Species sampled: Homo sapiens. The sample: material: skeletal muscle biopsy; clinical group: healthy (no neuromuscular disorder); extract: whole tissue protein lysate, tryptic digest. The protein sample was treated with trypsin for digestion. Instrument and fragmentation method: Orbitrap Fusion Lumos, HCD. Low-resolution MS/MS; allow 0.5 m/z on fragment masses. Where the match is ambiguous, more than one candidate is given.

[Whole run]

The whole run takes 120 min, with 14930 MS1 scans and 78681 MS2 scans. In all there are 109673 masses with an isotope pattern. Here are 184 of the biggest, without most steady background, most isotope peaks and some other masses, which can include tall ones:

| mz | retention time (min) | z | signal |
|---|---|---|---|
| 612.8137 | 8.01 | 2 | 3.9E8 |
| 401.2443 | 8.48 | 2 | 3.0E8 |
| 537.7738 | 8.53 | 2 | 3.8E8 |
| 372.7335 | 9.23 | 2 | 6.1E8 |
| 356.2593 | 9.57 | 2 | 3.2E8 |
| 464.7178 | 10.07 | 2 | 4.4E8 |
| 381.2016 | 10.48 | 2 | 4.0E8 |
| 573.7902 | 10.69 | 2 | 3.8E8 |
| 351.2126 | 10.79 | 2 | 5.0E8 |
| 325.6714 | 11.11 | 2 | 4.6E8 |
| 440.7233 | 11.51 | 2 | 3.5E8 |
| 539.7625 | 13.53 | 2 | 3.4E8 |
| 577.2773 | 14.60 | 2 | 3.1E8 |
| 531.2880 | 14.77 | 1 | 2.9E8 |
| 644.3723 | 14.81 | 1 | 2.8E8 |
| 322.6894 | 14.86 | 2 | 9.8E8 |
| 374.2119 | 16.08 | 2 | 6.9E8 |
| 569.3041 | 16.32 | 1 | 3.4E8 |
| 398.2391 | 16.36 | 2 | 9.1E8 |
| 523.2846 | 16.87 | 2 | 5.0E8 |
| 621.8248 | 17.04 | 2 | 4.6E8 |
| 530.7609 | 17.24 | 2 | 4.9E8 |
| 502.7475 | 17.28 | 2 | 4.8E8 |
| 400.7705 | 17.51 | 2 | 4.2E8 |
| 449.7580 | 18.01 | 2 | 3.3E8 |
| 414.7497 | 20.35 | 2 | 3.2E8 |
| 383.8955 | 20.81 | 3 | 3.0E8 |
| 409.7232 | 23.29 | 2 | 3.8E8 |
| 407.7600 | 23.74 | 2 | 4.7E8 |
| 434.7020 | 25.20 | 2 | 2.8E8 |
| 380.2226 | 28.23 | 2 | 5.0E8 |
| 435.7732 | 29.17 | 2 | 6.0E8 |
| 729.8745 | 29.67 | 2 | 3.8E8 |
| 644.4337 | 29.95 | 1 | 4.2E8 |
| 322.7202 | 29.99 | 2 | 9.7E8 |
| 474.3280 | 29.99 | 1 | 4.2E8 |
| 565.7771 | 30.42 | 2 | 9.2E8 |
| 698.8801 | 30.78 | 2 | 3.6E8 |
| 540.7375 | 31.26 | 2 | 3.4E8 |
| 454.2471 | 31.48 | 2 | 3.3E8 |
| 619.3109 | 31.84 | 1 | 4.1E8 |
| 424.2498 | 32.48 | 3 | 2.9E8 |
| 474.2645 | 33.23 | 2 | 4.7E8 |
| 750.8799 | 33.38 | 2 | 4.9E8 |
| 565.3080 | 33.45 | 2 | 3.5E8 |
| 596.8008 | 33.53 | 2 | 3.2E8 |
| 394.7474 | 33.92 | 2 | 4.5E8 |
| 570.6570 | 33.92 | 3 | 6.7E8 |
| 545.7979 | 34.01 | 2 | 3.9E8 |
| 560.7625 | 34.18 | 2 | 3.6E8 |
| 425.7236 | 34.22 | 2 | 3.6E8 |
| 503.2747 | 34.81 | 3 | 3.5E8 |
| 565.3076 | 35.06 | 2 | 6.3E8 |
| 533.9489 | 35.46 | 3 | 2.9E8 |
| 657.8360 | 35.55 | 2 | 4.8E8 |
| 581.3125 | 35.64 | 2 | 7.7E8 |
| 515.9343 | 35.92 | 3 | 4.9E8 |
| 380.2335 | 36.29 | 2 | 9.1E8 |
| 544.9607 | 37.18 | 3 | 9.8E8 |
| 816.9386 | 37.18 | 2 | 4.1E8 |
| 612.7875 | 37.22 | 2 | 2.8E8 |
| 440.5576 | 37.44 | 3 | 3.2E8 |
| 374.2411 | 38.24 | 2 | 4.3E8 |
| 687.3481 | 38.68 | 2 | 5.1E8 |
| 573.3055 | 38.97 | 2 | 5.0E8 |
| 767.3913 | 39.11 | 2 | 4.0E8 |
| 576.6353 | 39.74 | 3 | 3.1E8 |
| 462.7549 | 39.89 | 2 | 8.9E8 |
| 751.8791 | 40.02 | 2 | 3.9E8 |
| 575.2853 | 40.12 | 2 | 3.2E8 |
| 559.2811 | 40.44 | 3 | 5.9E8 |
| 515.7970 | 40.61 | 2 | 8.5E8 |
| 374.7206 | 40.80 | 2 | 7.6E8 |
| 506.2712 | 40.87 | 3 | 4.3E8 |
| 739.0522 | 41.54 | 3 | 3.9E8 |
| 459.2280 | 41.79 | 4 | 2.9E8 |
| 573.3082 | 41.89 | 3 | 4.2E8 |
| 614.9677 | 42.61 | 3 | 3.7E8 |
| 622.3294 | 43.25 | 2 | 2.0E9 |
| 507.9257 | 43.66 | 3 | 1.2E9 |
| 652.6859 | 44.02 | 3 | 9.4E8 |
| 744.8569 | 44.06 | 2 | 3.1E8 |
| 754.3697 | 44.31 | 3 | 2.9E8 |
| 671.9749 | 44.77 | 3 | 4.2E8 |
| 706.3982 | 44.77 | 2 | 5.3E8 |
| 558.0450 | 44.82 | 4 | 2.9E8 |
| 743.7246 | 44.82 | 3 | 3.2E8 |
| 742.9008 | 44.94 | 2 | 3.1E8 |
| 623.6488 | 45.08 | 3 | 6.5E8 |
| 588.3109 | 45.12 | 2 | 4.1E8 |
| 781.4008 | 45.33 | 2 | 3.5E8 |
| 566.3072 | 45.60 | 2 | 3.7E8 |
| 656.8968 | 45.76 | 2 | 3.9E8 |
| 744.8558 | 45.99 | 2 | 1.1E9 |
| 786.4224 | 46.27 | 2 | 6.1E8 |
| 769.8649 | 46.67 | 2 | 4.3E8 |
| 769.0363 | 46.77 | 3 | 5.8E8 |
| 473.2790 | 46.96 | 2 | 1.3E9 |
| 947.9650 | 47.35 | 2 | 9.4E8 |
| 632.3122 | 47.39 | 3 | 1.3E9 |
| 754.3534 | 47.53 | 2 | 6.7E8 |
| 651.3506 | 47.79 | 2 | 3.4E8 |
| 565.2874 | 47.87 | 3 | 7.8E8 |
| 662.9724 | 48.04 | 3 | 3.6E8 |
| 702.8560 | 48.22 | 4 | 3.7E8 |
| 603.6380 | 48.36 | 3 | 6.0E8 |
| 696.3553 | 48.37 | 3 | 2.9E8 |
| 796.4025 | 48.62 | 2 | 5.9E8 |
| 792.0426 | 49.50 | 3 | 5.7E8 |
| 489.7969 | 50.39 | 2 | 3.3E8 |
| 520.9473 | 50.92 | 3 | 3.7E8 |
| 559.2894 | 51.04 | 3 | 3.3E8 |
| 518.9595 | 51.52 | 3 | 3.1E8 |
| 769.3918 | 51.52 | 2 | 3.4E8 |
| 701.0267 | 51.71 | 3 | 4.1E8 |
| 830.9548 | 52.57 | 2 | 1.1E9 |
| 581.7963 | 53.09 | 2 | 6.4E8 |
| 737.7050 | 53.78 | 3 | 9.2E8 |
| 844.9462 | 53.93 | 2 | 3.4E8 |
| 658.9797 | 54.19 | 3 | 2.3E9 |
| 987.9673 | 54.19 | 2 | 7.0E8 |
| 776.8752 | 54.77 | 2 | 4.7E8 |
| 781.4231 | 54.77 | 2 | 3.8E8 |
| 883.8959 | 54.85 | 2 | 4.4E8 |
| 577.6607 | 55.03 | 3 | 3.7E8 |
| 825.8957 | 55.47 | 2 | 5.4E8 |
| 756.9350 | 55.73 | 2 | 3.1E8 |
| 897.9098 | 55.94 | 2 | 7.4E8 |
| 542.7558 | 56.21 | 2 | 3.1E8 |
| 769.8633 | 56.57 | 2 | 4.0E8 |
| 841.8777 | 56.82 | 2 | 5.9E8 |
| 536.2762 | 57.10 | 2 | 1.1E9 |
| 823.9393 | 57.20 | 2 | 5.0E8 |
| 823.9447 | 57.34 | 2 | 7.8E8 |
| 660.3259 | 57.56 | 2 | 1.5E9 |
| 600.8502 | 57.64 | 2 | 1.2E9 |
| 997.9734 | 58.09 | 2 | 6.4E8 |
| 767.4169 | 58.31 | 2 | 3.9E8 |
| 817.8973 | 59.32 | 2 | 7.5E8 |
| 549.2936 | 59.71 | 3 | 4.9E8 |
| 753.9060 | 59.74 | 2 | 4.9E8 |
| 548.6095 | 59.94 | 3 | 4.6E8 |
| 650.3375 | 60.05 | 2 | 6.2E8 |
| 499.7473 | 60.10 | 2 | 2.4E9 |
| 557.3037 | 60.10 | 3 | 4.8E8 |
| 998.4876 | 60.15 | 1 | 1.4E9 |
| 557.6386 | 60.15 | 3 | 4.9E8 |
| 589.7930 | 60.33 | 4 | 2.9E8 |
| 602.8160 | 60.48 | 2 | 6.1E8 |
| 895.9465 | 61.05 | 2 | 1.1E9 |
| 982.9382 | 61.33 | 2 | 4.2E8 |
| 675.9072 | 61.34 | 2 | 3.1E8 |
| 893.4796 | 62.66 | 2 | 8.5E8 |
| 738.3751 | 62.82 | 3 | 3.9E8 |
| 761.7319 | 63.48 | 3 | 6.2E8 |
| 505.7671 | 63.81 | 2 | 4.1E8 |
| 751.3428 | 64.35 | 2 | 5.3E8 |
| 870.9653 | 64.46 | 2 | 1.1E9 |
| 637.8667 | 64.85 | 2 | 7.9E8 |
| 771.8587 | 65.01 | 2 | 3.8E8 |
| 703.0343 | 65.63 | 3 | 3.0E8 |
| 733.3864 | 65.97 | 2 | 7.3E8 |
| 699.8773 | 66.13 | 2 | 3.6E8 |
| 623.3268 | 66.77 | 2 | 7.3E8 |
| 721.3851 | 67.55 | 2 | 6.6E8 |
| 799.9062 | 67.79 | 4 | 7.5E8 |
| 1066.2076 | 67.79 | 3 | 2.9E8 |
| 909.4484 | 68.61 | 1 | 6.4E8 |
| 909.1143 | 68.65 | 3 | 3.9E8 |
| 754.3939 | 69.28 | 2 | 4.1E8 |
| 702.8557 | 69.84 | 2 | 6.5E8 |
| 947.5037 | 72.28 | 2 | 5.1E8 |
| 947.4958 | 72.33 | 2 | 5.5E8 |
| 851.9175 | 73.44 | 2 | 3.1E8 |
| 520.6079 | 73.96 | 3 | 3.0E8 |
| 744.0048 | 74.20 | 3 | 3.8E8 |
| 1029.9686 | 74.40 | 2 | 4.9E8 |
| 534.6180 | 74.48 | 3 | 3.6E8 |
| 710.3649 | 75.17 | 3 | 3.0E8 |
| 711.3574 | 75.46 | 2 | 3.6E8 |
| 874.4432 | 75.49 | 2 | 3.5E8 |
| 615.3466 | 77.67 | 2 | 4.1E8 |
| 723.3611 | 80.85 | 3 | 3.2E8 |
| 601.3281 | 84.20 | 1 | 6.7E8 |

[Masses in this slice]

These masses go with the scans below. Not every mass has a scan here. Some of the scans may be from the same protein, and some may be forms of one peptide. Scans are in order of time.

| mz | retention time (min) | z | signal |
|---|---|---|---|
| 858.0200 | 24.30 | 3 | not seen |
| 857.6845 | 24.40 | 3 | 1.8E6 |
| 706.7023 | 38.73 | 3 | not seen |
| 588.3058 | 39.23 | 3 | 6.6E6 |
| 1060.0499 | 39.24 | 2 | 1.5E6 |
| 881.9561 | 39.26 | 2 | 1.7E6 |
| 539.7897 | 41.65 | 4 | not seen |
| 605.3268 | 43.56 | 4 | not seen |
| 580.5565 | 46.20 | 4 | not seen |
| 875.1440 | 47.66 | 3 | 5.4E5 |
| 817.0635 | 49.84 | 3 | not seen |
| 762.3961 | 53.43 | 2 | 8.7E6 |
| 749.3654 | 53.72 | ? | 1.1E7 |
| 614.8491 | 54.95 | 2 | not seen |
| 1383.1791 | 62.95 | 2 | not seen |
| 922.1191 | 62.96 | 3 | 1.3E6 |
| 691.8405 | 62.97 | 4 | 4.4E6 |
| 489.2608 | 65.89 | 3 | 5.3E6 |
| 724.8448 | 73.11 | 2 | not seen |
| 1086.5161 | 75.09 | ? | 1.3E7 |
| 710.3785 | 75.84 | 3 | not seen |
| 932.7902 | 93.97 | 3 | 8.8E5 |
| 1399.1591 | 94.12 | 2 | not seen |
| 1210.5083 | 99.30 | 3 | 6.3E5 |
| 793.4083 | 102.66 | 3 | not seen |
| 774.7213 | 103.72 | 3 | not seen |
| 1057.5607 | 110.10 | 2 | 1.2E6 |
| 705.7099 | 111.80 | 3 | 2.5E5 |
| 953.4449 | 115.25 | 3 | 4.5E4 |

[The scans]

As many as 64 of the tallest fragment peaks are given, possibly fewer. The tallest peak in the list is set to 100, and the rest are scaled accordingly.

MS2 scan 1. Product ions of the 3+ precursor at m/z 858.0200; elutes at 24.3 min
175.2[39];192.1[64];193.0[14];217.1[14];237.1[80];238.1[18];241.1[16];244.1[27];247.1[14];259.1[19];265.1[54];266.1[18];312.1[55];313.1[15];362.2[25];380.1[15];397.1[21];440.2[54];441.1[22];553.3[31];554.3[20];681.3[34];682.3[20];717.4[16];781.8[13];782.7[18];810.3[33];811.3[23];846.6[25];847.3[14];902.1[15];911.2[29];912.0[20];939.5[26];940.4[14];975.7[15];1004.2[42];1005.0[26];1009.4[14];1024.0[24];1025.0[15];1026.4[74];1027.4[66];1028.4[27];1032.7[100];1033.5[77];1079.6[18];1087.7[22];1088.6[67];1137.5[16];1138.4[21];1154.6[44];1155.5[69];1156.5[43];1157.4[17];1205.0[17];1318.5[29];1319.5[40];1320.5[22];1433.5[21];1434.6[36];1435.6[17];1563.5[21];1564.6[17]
Rank 1: YTDQGGEEEEDYESEEQLQHR at M+1
How sure: probable
Other possibilities: -
Protein: Ubiquinone biosynthesis protein COQ9, mitochondrial (COQ9, O75208)
Fragment assignments: 175.2 -> y1; 237.1 -> a2; 247.1 -> b2-H2O; 265.1 -> b2; 312.1 -> y2; 362.2 -> b3-H2O; 380.1 -> b3; 440.2 -> y3; 441.1 -> y3 13C; 553.3 -> y4; 681.3 -> y5; 717.4 -> y11++; 781.8 -> y12++; 810.3 -> y6; 811.3 -> y6 13C; 846.6 -> y13++; 902.1 -> y14-H2O++; 911.2 -> y14++; 939.5 -> y7; 940.4 -> y7 13C; 975.7 -> y15++; 1004.2 -> y16++; 1009.4 -> b9; 1026.4 -> y8; 1032.7 -> y17++; 1137.5 -> y9-H2O; 1138.4 -> b10; 1155.5 -> y9; 1156.5 -> y9 13C; 1205.0 -> y20++; 1318.5 -> y10; 1433.5 -> y11

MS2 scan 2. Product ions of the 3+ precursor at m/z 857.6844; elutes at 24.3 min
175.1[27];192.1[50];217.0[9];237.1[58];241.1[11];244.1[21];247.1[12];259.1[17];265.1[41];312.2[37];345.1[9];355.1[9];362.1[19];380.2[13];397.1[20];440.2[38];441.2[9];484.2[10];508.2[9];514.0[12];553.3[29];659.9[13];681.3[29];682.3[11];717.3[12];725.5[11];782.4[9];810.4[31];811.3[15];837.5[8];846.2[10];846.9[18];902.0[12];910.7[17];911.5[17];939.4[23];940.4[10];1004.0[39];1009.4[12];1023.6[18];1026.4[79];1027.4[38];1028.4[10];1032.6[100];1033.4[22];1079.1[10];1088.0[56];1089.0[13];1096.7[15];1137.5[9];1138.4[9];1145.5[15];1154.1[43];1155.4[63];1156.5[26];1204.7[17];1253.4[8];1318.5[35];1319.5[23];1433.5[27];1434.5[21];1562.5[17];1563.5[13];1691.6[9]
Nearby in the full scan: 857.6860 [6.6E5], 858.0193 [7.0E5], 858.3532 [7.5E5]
Rank 1: YTDQGGEEEEDYESEEQLQHR
How sure: confident
Other possibilities: -
Protein: Ubiquinone biosynthesis protein COQ9, mitochondrial (COQ9, O75208)
Fragment assignments: 175.1 -> y1; 237.1 -> a2; 247.1 -> b2-H2O; 265.1 -> b2; 312.2 -> y2; 362.1 -> b3-H2O; 380.2 -> b3; 440.2 -> y3; 441.2 -> y3 13C; 508.2 -> b4; 514.0 -> y8++; 553.3 -> y4; 659.9 -> y10++; 681.3 -> y5; 682.3 -> y5 13C; 717.3 -> y11++; 810.4 -> y6; 811.3 -> y6 13C; 837.5 -> y13-H2O++; 846.2 -> y13++; 902.0 -> y14-H2O++; 910.7 -> y14++; 939.4 -> y7; 940.4 -> y7 13C; 1004.0 -> y16++; 1009.4 -> y8-NH3 or b9; 1023.6 -> y17-H2O++; 1026.4 -> y8; 1027.4 -> y8 13C; 1032.6 -> y17++; 1096.7 -> y18++; 1137.5 -> y9-H2O; 1138.4 -> b10; 1154.1 -> y19++; 1155.4 -> y9; 1156.5 -> y9 13C; 1204.7 -> y20++; 1253.4 -> b11; 1318.5 -> y10; 1319.5 -> y10 13C; 1433.5 -> y11; 1434.5 -> y11 13C; 1562.5 -> y12; 1563.5 -> y12 13C; 1691.6 -> y13

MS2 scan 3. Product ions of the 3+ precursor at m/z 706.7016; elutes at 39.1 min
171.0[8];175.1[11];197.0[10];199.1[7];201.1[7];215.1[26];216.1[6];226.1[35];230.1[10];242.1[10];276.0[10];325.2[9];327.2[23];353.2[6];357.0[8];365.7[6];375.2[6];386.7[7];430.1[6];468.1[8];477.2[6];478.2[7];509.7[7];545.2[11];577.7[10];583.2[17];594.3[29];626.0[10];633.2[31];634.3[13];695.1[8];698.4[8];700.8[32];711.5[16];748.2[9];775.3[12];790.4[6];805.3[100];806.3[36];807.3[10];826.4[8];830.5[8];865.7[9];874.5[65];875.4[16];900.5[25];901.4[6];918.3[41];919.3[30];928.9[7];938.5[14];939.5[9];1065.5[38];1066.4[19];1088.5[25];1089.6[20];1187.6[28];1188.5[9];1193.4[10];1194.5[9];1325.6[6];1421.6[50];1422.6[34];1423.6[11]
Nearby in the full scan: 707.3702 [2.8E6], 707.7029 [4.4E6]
Rank 1: ELKPTKPMQFLGDEETVR
How sure: confident
Other possibilities: -
Protein: Phosphoglycerate mutase 2 (PGAM2, P15259)
Fragment assignments: 175.1 -> y1; 215.1 -> a2; 353.2 -> b3-H2O; 375.2 -> y3; 468.1 -> b4; 626.0 -> y16+++; 633.2 -> y5; 634.3 -> y5 13C; 700.8 -> precursor-H2O+++; 711.5 -> y12++; 748.2 -> y6; 775.3 -> y13++; 805.3 -> y7; 806.3 -> y7 13C; 826.4 -> y14++; 874.5 -> y15++; 918.3 -> y8; 919.3 -> y8 13C; 938.5 -> y16++; 1065.5 -> y9; 1066.4 -> y9 13C; 1193.4 -> y10; 1194.5 -> y10 13C; 1421.6 -> y12; 1422.6 -> y12 13C

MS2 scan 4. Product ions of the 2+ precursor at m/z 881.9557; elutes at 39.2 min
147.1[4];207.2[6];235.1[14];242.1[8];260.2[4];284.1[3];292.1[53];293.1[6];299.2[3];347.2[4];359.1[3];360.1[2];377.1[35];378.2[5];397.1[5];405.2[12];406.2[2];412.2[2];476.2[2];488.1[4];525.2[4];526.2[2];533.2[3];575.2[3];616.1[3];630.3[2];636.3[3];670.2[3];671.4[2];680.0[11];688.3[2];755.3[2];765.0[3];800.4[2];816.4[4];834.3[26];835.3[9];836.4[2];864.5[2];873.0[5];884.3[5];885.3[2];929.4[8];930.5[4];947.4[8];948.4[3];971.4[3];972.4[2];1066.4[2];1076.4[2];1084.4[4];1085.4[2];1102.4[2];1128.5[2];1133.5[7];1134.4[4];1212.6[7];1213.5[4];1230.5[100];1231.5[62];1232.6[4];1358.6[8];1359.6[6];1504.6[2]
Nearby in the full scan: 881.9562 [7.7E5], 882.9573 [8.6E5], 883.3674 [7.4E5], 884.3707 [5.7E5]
Rank 1: YAGLKPGELPTC[+57.0215]ESLK
How sure: confident
Other possibilities: -
Protein: Phosphoglycerate mutase 2 (PGAM2, P15259)
Fragment assignments: 147.1 -> y1; 207.2 -> a2; 235.1 -> b2; 242.1 -> y2-H2O; 260.2 -> y2; 292.1 -> b3; 347.2 -> y3; 377.1 -> a4; 405.2 -> b4; 406.2 -> b4 13C; 476.2 -> y4; 533.2 -> b5; 630.3 -> b6; 636.3 -> y5; 670.2 -> b7-NH3; 680.0 -> y12++; 765.0 -> y14++; 816.4 -> b8; 834.3 -> y7; 835.3 -> y7 13C; 873.0 -> precursor-H2O++; 929.4 -> b9; 947.4 -> y8; 948.4 -> y8 13C; 1076.4 -> y9; 1133.5 -> y10; 1134.4 -> y10 13C; 1212.6 -> y11-H2O; 1230.5 -> y11; 1231.5 -> y11 13C; 1358.6 -> y12; 1359.6 -> y12 13C

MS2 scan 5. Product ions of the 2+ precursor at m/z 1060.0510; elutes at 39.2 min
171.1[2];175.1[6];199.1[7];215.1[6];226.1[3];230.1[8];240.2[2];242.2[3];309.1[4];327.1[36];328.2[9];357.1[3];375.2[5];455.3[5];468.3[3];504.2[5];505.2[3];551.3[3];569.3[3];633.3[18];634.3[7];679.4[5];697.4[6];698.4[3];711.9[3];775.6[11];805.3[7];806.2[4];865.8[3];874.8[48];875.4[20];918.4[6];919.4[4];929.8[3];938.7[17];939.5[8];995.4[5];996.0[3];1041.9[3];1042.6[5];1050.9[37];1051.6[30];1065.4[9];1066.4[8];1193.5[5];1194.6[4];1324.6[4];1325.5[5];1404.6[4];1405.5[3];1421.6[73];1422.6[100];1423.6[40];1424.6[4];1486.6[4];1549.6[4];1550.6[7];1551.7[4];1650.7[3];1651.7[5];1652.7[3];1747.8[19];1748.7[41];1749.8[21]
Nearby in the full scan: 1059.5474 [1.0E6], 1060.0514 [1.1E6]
Rank 1: ELKPTKPMQFLGDEETVR at M+1
How sure: likely
Other possibilities: ELKPTKPMQ[+0.9840]FLGDEETVR - unlikely
The extra dalton could be deamidation or an isotope peak.
Protein: Phosphoglycerate mutase 2 (PGAM2, P15259)
Fragment assignments for the leading candidate: 175.1 -> y1; 215.1 -> a2; 357.1 -> y3-H2O; 375.2 -> y3; 468.3 -> b4; 504.2 -> y4; 551.3 -> b5-H2O; 569.3 -> b5; 633.3 -> y5; 634.3 -> y5 13C; 679.4 -> b6-H2O; 697.4 -> b6; 698.4 -> b6 13C; 775.6 -> y13++; 805.3 -> y7; 806.2 -> y7 13C; 874.8 -> y15++; 918.4 -> y8; 919.4 -> y8 13C; 938.7 -> y16++; 1050.9 -> precursor-H2O++; 1065.4 -> y9; 1193.5 -> y10; 1194.6 -> y10 13C; 1324.6 -> y11; 1404.6 -> y12-NH3; 1405.5 -> y12-NH3 13C; 1421.6 -> y12; 1549.6 -> y13; 1650.7 -> y14; 1747.8 -> y15

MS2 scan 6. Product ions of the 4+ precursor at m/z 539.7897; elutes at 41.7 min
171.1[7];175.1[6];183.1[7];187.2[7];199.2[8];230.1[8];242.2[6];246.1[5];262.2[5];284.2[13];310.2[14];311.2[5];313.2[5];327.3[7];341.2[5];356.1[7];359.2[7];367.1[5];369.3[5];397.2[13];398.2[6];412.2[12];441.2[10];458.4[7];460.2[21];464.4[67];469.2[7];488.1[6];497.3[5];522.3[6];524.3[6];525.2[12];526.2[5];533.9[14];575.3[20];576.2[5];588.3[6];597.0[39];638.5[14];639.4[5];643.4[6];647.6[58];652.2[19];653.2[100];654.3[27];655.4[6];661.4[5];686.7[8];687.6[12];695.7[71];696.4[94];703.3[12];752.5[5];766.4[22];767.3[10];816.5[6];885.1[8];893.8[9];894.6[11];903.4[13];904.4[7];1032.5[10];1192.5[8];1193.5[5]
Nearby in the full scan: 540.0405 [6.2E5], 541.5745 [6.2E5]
Rank 1: AGLKPGELPTC[+57.0215]ESLKDTIAR
How sure: confident
Other possibilities: -
Protein: Phosphoglycerate mutase 2 (PGAM2, P15259)
Fragment assignments: 175.1 -> y1; 242.2 -> b3; 246.1 -> y2; 327.3 -> b7++; 341.2 -> y3-H2O; 359.2 -> y3; 460.2 -> y4; 464.4 -> y12+++; 524.3 -> b6; 575.3 -> y5; 576.2 -> y5 13C; 597.0 -> y10++; 647.6 -> y11++; 653.2 -> b7; 654.3 -> b7 13C; 686.7 -> y12-H2O++; 695.7 -> y12++ or y19+++; 703.3 -> y6; 752.5 -> y13++; 766.4 -> b8; 767.3 -> b8 13C; 816.5 -> y7; 893.8 -> y16++; 903.4 -> y8; 904.4 -> y8 13C; 1032.5 -> y9; 1192.5 -> y10; 1193.5 -> y10 13C

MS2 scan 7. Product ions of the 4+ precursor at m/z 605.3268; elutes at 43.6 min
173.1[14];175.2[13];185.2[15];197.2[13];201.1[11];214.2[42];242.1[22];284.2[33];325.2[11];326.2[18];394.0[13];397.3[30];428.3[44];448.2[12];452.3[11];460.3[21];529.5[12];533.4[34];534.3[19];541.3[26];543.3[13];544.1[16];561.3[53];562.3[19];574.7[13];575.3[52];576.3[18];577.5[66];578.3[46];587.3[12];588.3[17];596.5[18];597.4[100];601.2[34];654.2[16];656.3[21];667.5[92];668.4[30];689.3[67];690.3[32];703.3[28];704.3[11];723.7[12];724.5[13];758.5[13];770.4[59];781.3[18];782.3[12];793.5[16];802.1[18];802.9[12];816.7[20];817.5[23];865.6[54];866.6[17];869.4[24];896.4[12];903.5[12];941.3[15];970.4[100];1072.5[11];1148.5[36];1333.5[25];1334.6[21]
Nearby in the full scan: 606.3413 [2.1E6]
Relative to scan 6, this peptide measures about 262.15 Da heavier. Recurring here: scan 6's y1, y4, y5, y6 and y8.
Rank 1: RYAGLKPGELPTCESLKDTIAR
How sure: confident
Other possibilities: -
Protein: Phosphoglycerate mutase 2 (PGAM2, P15259)
Fragment assignments: 175.2 -> y1; 394.0 -> b7++; 448.2 -> b4; 452.3 -> y8++; 460.3 -> y4; 543.3 -> b5-H2O or b10++; 561.3 -> b5; 562.3 -> b5 13C; 575.3 -> y5; 576.3 -> y5 13C; 577.5 -> y16+++; 667.5 -> y12++; 689.3 -> b6; 690.3 -> b6 13C; 703.3 -> y6; 704.3 -> y6 13C; 723.7 -> y13++; 758.5 -> b14++; 802.1 -> b15++; 865.6 -> y16++; 903.5 -> y8; 1333.5 -> y12; 1334.6 -> y12 13C

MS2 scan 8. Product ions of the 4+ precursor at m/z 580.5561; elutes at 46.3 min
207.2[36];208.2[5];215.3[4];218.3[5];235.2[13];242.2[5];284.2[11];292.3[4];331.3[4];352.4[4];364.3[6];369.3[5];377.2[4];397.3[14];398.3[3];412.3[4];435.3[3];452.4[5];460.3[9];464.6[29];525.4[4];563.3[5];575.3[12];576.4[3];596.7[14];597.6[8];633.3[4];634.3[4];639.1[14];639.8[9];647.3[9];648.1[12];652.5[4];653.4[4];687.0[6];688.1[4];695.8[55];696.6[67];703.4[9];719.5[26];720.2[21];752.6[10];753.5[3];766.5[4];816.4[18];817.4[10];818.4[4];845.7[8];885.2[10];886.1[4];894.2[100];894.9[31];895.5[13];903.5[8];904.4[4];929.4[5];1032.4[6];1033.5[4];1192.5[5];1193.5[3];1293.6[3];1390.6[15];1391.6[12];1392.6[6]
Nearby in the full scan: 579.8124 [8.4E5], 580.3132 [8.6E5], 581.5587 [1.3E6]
Against scan 7, the neutral mass is about 99.08 Da lighter. Recurring here: that scan's y4, y5, y6, y8 and y8++.
Rank 1: YAGLKPGELPTC[+57.0215]ESLKDTIAR
How sure: confident
Other possibilities: -
Protein: Phosphoglycerate mutase 2 (PGAM2, P15259)
Fragment assignments: 207.2 -> a2; 235.2 -> b2; 292.3 -> b3; 352.4 -> y6++; 377.2 -> a4; 452.4 -> y8++; 460.3 -> y4; 464.6 -> y12+++; 575.3 -> y5; 576.4 -> y5 13C; 596.7 -> y10++ or y16+++; 639.1 -> y17+++ or y11-NH3++; 647.3 -> y11++; 695.8 -> y12++ or y19+++; 703.4 -> y6; 719.5 -> y20+++; 752.6 -> y13++ or b14++; 816.4 -> y7 or b8; 845.7 -> y15++; 885.2 -> y16-H2O++; 894.2 -> y16++; 903.5 -> y8; 904.4 -> y8 13C; 929.4 -> b9; 1032.4 -> y9; 1033.5 -> y9 13C; 1192.5 -> y10; 1193.5 -> y10 13C; 1293.6 -> y11; 1390.6 -> y12; 1391.6 -> y12 13C

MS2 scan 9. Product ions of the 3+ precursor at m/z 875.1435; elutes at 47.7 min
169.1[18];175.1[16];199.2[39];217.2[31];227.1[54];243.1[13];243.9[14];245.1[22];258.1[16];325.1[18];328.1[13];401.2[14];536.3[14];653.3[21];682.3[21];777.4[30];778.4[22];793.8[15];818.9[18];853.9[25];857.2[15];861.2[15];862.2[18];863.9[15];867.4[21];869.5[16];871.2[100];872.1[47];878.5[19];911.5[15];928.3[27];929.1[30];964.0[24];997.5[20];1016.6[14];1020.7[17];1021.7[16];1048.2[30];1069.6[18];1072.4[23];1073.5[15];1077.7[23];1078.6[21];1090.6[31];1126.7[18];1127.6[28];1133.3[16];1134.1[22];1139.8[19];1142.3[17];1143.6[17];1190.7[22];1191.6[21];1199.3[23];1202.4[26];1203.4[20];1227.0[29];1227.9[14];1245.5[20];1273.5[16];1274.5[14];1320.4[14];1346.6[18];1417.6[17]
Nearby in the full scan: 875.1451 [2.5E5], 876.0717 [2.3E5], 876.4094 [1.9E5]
Rank 1: LLLENNANPNLATTAGHTPLHIAAR at M+1
How sure: likely
Other possibilities: LLLENNAN[+0.9840]PNLATTAGHTPLHIAAR - unlikely
Protein: Ankyrin-1 (ANK1, P16157), if the peptide is right
Fragment assignments for the leading candidate: 175.1 -> y1; 199.2 -> a2; 227.1 -> b2; 777.4 -> y7; 863.9 -> b17-H2O++; 871.2 -> y17++; 878.5 -> y8; 928.3 -> y18++; 997.5 -> y9-H2O; 1020.7 -> y20++; 1072.4 -> y10; 1073.5 -> y10 13C; 1077.7 -> y21++; 1142.3 -> y22++; 1143.6 -> y11

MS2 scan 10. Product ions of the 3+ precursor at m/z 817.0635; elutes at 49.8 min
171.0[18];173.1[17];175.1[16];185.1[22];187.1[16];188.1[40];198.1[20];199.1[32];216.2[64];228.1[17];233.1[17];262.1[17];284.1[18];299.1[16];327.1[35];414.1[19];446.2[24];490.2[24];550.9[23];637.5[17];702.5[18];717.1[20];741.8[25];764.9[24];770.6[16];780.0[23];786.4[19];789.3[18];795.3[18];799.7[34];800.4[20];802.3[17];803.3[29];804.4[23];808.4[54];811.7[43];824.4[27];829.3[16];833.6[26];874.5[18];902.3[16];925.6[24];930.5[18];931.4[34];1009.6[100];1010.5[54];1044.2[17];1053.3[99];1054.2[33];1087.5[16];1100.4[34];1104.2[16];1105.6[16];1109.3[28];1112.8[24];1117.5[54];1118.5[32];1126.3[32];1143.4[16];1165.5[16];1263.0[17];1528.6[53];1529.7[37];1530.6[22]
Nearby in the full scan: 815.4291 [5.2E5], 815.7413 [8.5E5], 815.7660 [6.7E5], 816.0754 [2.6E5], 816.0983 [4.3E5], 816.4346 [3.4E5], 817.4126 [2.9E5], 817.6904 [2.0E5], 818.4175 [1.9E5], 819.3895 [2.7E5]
Rank 1: NTESPAAIHPC[+57.0215]GNPTVIEDALDK
How sure: confident
Other possibilities: -
Protein: Leiomodin-2 (LMOD2, Q6P5Q4)
Fragment assignments: 173.1 -> b3++; 188.1 -> a2 or y3++; 198.1 -> b2-H2O; 262.1 -> y2; 414.1 -> b4-H2O; 446.2 -> y4; 550.9 -> y10++; 702.5 -> y20+++; 764.9 -> y14++; 803.3 -> y7; 833.6 -> y15++; 902.3 -> y8; 925.6 -> y17++; 1009.6 -> y19++; 1053.3 -> y20++; 1100.4 -> y10; 1117.5 -> y21++; 1143.4 -> b22-NH3++ or b22-H2O++; 1528.6 -> y14; 1529.7 -> y14 13C

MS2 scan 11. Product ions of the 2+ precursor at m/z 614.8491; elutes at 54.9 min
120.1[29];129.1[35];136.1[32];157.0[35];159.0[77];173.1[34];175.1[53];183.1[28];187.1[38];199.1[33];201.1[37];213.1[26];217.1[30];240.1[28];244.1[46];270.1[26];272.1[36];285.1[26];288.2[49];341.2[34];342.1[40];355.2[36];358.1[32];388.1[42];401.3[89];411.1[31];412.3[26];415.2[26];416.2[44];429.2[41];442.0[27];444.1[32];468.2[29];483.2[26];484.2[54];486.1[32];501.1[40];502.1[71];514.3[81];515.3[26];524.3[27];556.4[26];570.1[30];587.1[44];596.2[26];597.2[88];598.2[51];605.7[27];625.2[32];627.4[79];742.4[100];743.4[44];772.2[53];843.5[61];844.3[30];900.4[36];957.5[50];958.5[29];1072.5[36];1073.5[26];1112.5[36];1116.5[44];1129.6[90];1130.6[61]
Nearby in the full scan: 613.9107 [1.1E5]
Rank 1: VGDNTDLIILR
How sure: confident
Other possibilities: -
Protein: Adenylosuccinate lyase (ADSL, P30566)
Fragment assignments: 129.1 -> a2; 157.0 -> b2; 175.1 -> y1; 244.1 -> a3; 270.1 -> y2-H2O; 272.1 -> b3; 288.2 -> y2; 401.3 -> y3; 514.3 -> y4; 515.3 -> y4 13C; 556.4 -> y10-H2O++; 605.7 -> precursor-H2O++; 627.4 -> y5; 742.4 -> y6; 743.4 -> y6 13C; 843.5 -> y7; 844.3 -> y7 13C; 957.5 -> y8; 958.5 -> y8 13C; 1072.5 -> y9; 1073.5 -> y9 13C; 1129.6 -> y10; 1130.6 -> y10 13C

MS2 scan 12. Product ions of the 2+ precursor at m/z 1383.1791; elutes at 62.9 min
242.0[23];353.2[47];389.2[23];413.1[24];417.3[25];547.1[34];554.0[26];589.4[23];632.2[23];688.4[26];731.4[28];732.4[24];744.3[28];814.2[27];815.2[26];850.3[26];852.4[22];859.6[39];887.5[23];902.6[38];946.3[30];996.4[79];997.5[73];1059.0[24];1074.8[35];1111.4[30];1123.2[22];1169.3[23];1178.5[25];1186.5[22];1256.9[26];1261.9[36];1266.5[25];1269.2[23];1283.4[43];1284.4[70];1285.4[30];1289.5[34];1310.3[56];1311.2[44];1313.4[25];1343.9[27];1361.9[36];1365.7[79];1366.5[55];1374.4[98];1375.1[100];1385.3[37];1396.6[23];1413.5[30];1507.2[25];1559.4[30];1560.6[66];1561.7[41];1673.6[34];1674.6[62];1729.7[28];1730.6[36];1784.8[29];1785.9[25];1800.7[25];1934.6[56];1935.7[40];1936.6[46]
Rank 1: GTTGTQ[+0.9840]ASFLQLFEGDDHKVEQLDK
How sure: possible
Other possibilities: GTTGTQASFLQLFEGDDHKVEQLDK at M+1 - unlikely
The extra dalton could be deamidation or an isotope peak.
Protein: Adenylosuccinate lyase (ADSL, P30566), if the peptide is right
Fragment assignments for the leading candidate: 242.0 -> b3-H2O; 547.1 -> b6; 632.2 -> y5; 688.4 -> b8-NH3; 731.4 -> y6; 852.4 -> b9; 859.6 -> y7; 996.4 -> y8; 1074.8 -> y18++; 1111.4 -> y9; 1178.5 -> a12; 1266.5 -> y11-NH3; 1283.4 -> y11; 1310.3 -> b24++; 1374.4 -> precursor-H2O++; 1375.1 -> precursor-NH3++; 1559.4 -> y13; 1800.7 -> y15

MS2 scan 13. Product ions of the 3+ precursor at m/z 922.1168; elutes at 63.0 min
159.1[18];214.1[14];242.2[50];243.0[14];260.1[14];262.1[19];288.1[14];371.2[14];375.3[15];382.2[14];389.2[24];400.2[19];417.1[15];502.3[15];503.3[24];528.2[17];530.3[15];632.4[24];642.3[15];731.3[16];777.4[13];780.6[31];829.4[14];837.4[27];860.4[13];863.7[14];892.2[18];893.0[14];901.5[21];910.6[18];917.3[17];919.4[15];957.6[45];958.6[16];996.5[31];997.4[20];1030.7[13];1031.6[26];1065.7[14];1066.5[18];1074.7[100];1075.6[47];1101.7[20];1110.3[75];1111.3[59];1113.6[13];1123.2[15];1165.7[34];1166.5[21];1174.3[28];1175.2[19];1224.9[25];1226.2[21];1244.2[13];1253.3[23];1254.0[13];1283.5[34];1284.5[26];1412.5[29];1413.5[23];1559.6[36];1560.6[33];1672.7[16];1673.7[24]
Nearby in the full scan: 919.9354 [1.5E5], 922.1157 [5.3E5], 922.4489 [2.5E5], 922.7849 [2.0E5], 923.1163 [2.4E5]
Rank 1: GTTGTQASFLQLFEGDDHKVEQLDK
How sure: confident
Other possibilities: -
Protein: Adenylosuccinate lyase (ADSL, P30566)
Fragment assignments: 159.1 -> b2; 242.2 -> b3-H2O; 260.1 -> b3; 262.1 -> y2; 375.3 -> y3; 400.2 -> b5-H2O; 503.3 -> y4; 528.2 -> b6-H2O; 632.4 -> y5; 642.3 -> y11++; 731.3 -> y6; 780.6 -> y13++; 957.6 -> y16++; 996.5 -> y8; 997.4 -> y8 13C; 1065.7 -> y18-H2O++; 1074.7 -> y18++; 1110.3 -> y19++; 1174.3 -> y20++; 1224.9 -> y21++; 1253.3 -> y22++; 1283.5 -> y11; 1284.5 -> y11 13C; 1412.5 -> y12; 1413.5 -> y12 13C; 1559.6 -> y13; 1560.6 -> y13 13C; 1672.7 -> y14

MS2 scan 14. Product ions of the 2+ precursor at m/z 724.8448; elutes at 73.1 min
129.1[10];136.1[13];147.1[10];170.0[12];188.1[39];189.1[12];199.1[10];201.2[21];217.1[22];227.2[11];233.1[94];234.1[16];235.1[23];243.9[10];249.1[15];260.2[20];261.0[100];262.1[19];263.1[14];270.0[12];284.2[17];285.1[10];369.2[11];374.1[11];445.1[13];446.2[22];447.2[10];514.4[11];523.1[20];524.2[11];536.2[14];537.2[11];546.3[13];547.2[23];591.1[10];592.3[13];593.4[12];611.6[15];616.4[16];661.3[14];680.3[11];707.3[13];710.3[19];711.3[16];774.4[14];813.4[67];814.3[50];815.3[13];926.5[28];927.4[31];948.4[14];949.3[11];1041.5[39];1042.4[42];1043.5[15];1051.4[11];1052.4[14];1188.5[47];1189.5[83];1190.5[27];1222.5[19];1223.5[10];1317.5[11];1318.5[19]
Rank 1: MEFDICYTSVLK
How sure: confident
Other possibilities: -
Protein: Phosphoglycerate mutase 2 (PGAM2, P15259)
Fragment assignments: 129.1 -> y1-H2O; 136.1 -> Y immonium; 147.1 -> y1; 233.1 -> a2; 260.2 -> y2; 261.0 -> b2; 446.2 -> y4; 523.1 -> b4; 547.2 -> y5; 710.3 -> y6; 813.4 -> y7; 926.5 -> y8; 1041.5 -> y9; 1188.5 -> y10; 1189.5 -> b10; 1190.5 -> b10 13C; 1317.5 -> y11

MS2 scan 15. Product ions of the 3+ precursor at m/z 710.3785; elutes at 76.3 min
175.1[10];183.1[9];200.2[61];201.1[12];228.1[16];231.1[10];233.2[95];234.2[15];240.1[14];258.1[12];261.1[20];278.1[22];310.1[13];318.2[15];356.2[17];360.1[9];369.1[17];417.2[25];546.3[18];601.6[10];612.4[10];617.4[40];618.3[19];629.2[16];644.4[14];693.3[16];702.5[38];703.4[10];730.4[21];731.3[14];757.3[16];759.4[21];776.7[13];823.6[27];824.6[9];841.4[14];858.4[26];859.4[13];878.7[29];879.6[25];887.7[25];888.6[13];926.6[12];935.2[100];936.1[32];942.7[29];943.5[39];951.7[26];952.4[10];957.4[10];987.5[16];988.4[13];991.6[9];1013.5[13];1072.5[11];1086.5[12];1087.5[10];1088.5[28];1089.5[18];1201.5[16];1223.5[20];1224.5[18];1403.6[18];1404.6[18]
Rank 1: none found

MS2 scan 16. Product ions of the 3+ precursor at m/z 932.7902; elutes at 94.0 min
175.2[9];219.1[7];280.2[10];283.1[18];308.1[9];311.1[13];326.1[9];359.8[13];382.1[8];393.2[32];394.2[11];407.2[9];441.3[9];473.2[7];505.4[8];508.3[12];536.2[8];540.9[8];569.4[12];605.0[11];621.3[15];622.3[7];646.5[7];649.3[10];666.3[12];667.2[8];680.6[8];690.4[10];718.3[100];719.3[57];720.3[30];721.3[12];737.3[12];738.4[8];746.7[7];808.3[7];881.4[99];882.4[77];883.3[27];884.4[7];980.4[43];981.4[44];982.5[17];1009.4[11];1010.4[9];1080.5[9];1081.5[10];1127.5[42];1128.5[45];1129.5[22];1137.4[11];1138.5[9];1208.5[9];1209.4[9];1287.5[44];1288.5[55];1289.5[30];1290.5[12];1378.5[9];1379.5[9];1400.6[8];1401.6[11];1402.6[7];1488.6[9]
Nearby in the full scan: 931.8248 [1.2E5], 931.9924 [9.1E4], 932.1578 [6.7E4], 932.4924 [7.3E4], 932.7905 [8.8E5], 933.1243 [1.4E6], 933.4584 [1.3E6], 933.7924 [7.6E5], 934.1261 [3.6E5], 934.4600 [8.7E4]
Rank 1: YFAGNLASGGAAGATSLC[+57.0215]FVYPLDFAR
How sure: confident
Other possibilities: -
Protein: ADP/ATP translocase 1 (SLC25A4, P12235) (or a close relative)
Fragment assignments: 175.2 -> y1; 283.1 -> a2; 311.1 -> b2; 359.8 -> y6++; 382.1 -> b3; 393.2 -> y3; 394.2 -> y3 13C; 441.3 -> y7++ or b9++; 505.4 -> b11++; 508.3 -> y4; 536.2 -> b5-NH3; 540.9 -> b12++; 569.4 -> b13++; 605.0 -> b14++; 621.3 -> y5; 622.3 -> y5 13C; 646.5 -> b15-H2O++; 649.3 -> b6-NH3; 666.3 -> b6; 718.3 -> y6; 719.3 -> y6 13C; 737.3 -> b7; 881.4 -> y7 or b9; 980.4 -> y8; 981.4 -> a11; 1009.4 -> b11; 1010.4 -> b11 13C; 1080.5 -> b12; 1127.5 -> y9; 1137.4 -> b13; 1138.5 -> b13 13C; 1208.5 -> b14; 1287.5 -> y10; 1400.6 -> y11

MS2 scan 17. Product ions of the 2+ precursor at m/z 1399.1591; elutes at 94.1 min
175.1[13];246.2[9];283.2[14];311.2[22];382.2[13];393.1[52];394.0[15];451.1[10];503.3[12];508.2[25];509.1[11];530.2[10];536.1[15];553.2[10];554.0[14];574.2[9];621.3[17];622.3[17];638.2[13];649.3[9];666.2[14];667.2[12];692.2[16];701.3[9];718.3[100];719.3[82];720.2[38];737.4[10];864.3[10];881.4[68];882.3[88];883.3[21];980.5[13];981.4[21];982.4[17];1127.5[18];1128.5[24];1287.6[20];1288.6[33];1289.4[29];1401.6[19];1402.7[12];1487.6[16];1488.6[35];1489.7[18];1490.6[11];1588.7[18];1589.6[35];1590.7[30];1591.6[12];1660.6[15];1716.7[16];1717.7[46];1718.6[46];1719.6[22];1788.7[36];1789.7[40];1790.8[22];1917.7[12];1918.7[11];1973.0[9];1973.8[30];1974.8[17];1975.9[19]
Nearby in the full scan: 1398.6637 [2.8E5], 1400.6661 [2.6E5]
Rank 1: none found

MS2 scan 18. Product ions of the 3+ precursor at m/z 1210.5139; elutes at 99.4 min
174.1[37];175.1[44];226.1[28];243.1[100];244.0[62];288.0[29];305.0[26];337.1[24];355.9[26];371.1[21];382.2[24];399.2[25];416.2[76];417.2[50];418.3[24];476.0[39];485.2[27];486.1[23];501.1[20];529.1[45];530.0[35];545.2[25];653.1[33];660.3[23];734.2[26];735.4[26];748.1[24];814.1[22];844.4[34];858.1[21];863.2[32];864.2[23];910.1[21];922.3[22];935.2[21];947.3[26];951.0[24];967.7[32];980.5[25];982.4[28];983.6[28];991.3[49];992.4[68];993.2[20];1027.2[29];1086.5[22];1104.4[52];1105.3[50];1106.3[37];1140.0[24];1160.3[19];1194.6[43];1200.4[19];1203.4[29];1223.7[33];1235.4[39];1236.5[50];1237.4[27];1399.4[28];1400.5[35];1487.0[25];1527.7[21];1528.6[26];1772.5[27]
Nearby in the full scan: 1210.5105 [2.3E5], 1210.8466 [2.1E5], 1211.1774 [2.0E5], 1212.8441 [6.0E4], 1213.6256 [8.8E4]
Rank 1: unknown

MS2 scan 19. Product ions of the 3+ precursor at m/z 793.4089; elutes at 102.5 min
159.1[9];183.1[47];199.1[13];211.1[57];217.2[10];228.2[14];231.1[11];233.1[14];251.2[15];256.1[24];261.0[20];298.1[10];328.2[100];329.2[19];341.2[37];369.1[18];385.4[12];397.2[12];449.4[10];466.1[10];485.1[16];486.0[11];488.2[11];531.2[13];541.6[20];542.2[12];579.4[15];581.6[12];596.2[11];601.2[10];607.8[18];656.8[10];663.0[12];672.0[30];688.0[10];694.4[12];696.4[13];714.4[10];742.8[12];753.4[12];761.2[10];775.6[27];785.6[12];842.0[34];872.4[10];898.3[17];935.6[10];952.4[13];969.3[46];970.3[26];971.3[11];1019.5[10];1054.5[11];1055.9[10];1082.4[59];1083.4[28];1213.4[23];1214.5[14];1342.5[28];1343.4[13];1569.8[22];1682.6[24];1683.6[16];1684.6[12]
Rank 1: HLEGMSDQAIMELNLPTGIPIV
How sure: confident
Other possibilities: -
Protein: Phosphoglycerate mutase 2 (PGAM2, P15259)
Fragment assignments: 231.1 -> y2; 233.1 -> b2-H2O; 251.2 -> b2; 328.2 -> y3; 485.1 -> b9++; 542.2 -> b10++; 672.0 -> b12++; 696.4 -> y7; 785.6 -> b14++; 842.0 -> b15++; 898.3 -> b8; 952.4 -> b9-NH3; 969.3 -> b9 or b18++; 1019.5 -> y10-NH3; 1054.5 -> a10; 1082.4 -> b10; 1083.4 -> b10 13C; 1213.4 -> b11; 1214.5 -> b11 13C; 1342.5 -> b12; 1343.4 -> b12 13C; 1569.8 -> b14; 1682.6 -> b15; 1683.6 -> b15 13C

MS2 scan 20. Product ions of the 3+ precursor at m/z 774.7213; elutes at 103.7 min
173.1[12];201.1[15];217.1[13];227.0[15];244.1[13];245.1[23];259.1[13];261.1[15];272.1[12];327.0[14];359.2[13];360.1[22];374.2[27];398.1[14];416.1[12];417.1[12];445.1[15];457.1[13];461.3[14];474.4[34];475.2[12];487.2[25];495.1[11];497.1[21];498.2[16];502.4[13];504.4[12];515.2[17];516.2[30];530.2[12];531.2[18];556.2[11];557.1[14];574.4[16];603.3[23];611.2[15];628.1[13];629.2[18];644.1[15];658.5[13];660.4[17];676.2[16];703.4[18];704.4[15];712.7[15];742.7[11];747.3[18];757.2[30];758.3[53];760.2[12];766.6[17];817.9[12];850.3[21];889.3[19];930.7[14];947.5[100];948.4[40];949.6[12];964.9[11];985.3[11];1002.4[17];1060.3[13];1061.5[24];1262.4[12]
Rank 1: LDC[+57.0215]SGNLELMELPFELSNLK
How sure: confident
Other possibilities: -
Protein: Leucine-rich repeat-containing protein 2 (LRRC2, Q9BYS8)
Fragment assignments: 201.1 -> a2; 374.2 -> y3; 461.3 -> y4; 474.4 -> y8++; 515.2 -> b5-H2O; 574.4 -> y5; 629.2 -> b6-H2O; 703.4 -> y6; 850.3 -> y7; 889.3 -> b8; 947.5 -> y8; 948.4 -> y8 13C; 1002.4 -> b9; 1262.4 -> b11

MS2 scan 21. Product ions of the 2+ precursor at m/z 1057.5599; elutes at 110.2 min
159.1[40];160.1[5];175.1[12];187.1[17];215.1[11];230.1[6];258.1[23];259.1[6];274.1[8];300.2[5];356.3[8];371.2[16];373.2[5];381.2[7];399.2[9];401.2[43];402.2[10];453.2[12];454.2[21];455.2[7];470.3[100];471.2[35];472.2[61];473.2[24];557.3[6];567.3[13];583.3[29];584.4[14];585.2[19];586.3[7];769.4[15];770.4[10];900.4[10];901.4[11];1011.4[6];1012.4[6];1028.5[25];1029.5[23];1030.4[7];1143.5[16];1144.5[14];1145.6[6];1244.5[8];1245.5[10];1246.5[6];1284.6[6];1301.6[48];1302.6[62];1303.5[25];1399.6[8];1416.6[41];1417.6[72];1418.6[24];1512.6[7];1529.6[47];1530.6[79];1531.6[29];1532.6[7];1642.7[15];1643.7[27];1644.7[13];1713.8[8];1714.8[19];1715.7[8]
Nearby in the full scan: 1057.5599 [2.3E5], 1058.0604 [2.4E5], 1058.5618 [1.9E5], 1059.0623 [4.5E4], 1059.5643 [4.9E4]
Rank 1: TLWAILDGTDQMWLPVVR
How sure: confident
Other possibilities: -
Protein: Phosphoglycerate mutase 2 (PGAM2, P15259)
Fragment assignments: 159.1 -> W immonium; 175.1 -> y1; 187.1 -> a2; 215.1 -> b2; 274.1 -> y2; 356.3 -> y3-NH3; 401.2 -> b3; 402.2 -> b3 13C; 453.2 -> y4-NH3; 454.2 -> b4-H2O; 470.3 -> y4; 471.2 -> y4 13C; 472.2 -> b4; 473.2 -> b4 13C; 557.3 -> a5; 567.3 -> b5-H2O; 583.3 -> y5; 584.4 -> y5 13C; 585.2 -> b5; 586.3 -> b5 13C; 769.4 -> y6; 900.4 -> y7; 1011.4 -> y8-NH3; 1028.5 -> y8; 1143.5 -> y9; 1144.5 -> y9 13C; 1244.5 -> y10; 1284.6 -> y11-NH3; 1301.6 -> y11; 1399.6 -> y12-NH3; 1416.6 -> y12; 1512.6 -> y13-NH3; 1529.6 -> y13; 1642.7 -> y14; 1713.8 -> y15

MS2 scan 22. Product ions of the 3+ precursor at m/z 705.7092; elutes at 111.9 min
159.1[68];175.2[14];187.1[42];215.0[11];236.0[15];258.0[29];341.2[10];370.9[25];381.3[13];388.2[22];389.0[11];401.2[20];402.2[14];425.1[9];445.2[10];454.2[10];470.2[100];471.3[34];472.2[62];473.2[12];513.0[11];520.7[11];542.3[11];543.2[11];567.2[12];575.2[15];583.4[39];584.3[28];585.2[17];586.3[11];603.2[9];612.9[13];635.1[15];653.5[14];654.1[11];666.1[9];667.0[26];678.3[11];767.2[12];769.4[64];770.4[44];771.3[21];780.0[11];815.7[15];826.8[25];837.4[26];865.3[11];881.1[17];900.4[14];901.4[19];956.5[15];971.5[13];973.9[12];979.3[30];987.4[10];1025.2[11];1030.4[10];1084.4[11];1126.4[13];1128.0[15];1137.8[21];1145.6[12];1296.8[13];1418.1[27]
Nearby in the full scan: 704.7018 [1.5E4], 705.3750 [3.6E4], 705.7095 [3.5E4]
Rank 1: TLWAILDGTDQMWLPVVR at M+1
How sure: probable
Other possibilities: -
Protein: Phosphoglycerate mutase 2 (PGAM2, P15259)
Fragment assignments: 159.1 -> W immonium; 175.2 -> y1; 187.1 -> a2 or y3++; 215.0 -> b2; 401.2 -> b3; 454.2 -> b4-H2O; 470.2 -> y4; 471.3 -> y4 13C; 472.2 -> b4; 473.2 -> b4 13C; 583.4 -> y5; 769.4 -> y6; 900.4 -> y7; 971.5 -> b9

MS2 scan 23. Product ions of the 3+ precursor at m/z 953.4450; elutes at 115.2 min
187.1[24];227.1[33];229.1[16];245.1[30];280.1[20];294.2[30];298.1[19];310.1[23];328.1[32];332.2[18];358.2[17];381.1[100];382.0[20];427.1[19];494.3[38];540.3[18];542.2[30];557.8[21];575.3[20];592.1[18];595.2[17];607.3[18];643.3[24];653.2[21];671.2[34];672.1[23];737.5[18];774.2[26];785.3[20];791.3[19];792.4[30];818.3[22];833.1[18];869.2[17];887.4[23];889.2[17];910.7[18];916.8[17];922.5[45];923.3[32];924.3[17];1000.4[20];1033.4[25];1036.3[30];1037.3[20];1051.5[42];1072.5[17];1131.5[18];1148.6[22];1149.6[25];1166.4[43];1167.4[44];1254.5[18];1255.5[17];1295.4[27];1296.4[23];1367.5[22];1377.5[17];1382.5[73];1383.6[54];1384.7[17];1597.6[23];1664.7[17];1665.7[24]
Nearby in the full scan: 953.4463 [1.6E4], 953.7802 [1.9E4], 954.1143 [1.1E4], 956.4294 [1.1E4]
Rank 1: MSFPETVDEILDVSEDEGEELISFK
How sure: confident
Other possibilities: -
Protein: Ankyrin-1 (ANK1, P16157)
Fragment assignments: 294.2 -> y2; 381.1 -> y3; 382.0 -> y3 13C; 494.3 -> y4; 592.1 -> b5; 607.3 -> y5; 792.4 -> b7; 889.2 -> b8-H2O; 922.5 -> y8; 923.3 -> y8 13C; 1033.4 -> y9-H2O; 1036.3 -> b9; 1037.3 -> b9 13C; 1051.5 -> y9; 1131.5 -> b10-H2O; 1149.6 -> b10; 1166.4 -> y10; 1295.4 -> y11; 1296.4 -> y11 13C; 1377.5 -> b12; 1382.5 -> y12; 1383.6 -> y12 13C

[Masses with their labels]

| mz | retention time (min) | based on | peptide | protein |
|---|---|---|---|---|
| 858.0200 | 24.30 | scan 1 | YTDQGGEEEEDYESEEQLQHR at M+1 | COQ9 |
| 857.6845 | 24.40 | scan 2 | YTDQGGEEEEDYESEEQLQHR | COQ9 |
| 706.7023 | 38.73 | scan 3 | ELKPTKPMQFLGDEETVR | PGAM2 |
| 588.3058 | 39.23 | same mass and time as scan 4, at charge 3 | YAGLKPGELPTC[+57.0215]ESLK | PGAM2 |
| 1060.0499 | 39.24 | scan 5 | ELKPTKPMQFLGDEETVR at M+1 (uncertain) | PGAM2 |
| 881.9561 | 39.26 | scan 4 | YAGLKPGELPTC[+57.0215]ESLK | PGAM2 |
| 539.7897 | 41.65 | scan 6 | AGLKPGELPTC[+57.0215]ESLKDTIAR | PGAM2 |
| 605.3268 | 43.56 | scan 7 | RYAGLKPGELPTCESLKDTIAR | PGAM2 |
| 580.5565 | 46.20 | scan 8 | YAGLKPGELPTC[+57.0215]ESLKDTIAR | PGAM2 |
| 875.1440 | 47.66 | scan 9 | LLLENNANPNLATTAGHTPLHIAAR at M+1 (uncertain) | ANK1, if the peptide is right |
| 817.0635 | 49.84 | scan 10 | NTESPAAIHPC[+57.0215]GNPTVIEDALDK | LMOD2 |
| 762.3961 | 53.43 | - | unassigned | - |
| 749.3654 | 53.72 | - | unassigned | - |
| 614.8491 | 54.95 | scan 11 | VGDNTDLIILR | ADSL |
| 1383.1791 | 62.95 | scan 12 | GTTGTQ[+0.9840]ASFLQLFEGDDHKVEQLDK (only a guess) | ADSL, if the peptide is right |
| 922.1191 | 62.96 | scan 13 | GTTGTQASFLQLFEGDDHKVEQLDK | ADSL |
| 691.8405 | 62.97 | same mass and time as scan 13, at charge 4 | GTTGTQASFLQLFEGDDHKVEQLDK | ADSL |
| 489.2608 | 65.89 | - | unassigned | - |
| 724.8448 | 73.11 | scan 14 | MEFDICYTSVLK | PGAM2 |
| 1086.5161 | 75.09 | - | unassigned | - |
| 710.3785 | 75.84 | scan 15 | unassigned | - |
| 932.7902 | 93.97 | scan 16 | YFAGNLASGGAAGATSLC[+57.0215]FVYPLDFAR | SLC25A4 (or a close relative) |
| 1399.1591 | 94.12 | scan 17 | unassigned | - |
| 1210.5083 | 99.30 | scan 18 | unassigned | - |
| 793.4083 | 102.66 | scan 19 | HLEGMSDQAIMELNLPTGIPIV | PGAM2 |
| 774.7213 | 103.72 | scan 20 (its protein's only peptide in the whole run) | LDC[+57.0215]SGNLELMELPFELSNLK | LRRC2 (rests on one peptide) |
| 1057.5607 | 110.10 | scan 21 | TLWAILDGTDQMWLPVVR | PGAM2 |
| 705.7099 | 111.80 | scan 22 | TLWAILDGTDQMWLPVVR at M+1 | PGAM2 |
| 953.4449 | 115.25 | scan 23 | MSFPETVDEILDVSEDEGEELISFK | ANK1 |

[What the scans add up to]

- Scans 3, 4, 5, 6, 7, 8, 14, 19, 21 and 22: 8 peptides of Phosphoglycerate mutase 2 (PGAM2, P15259). These scans cover residues 50-61, 66-83, 141-162, 196-217 and 223-240 of its 253 residues.
- Scans 11 and 13: 2 peptides of Adenylosuccinate lyase (ADSL, P30566). These scans cover residues 115-125 and 200-224 of its 484 residues. Scan 12 may belong here too.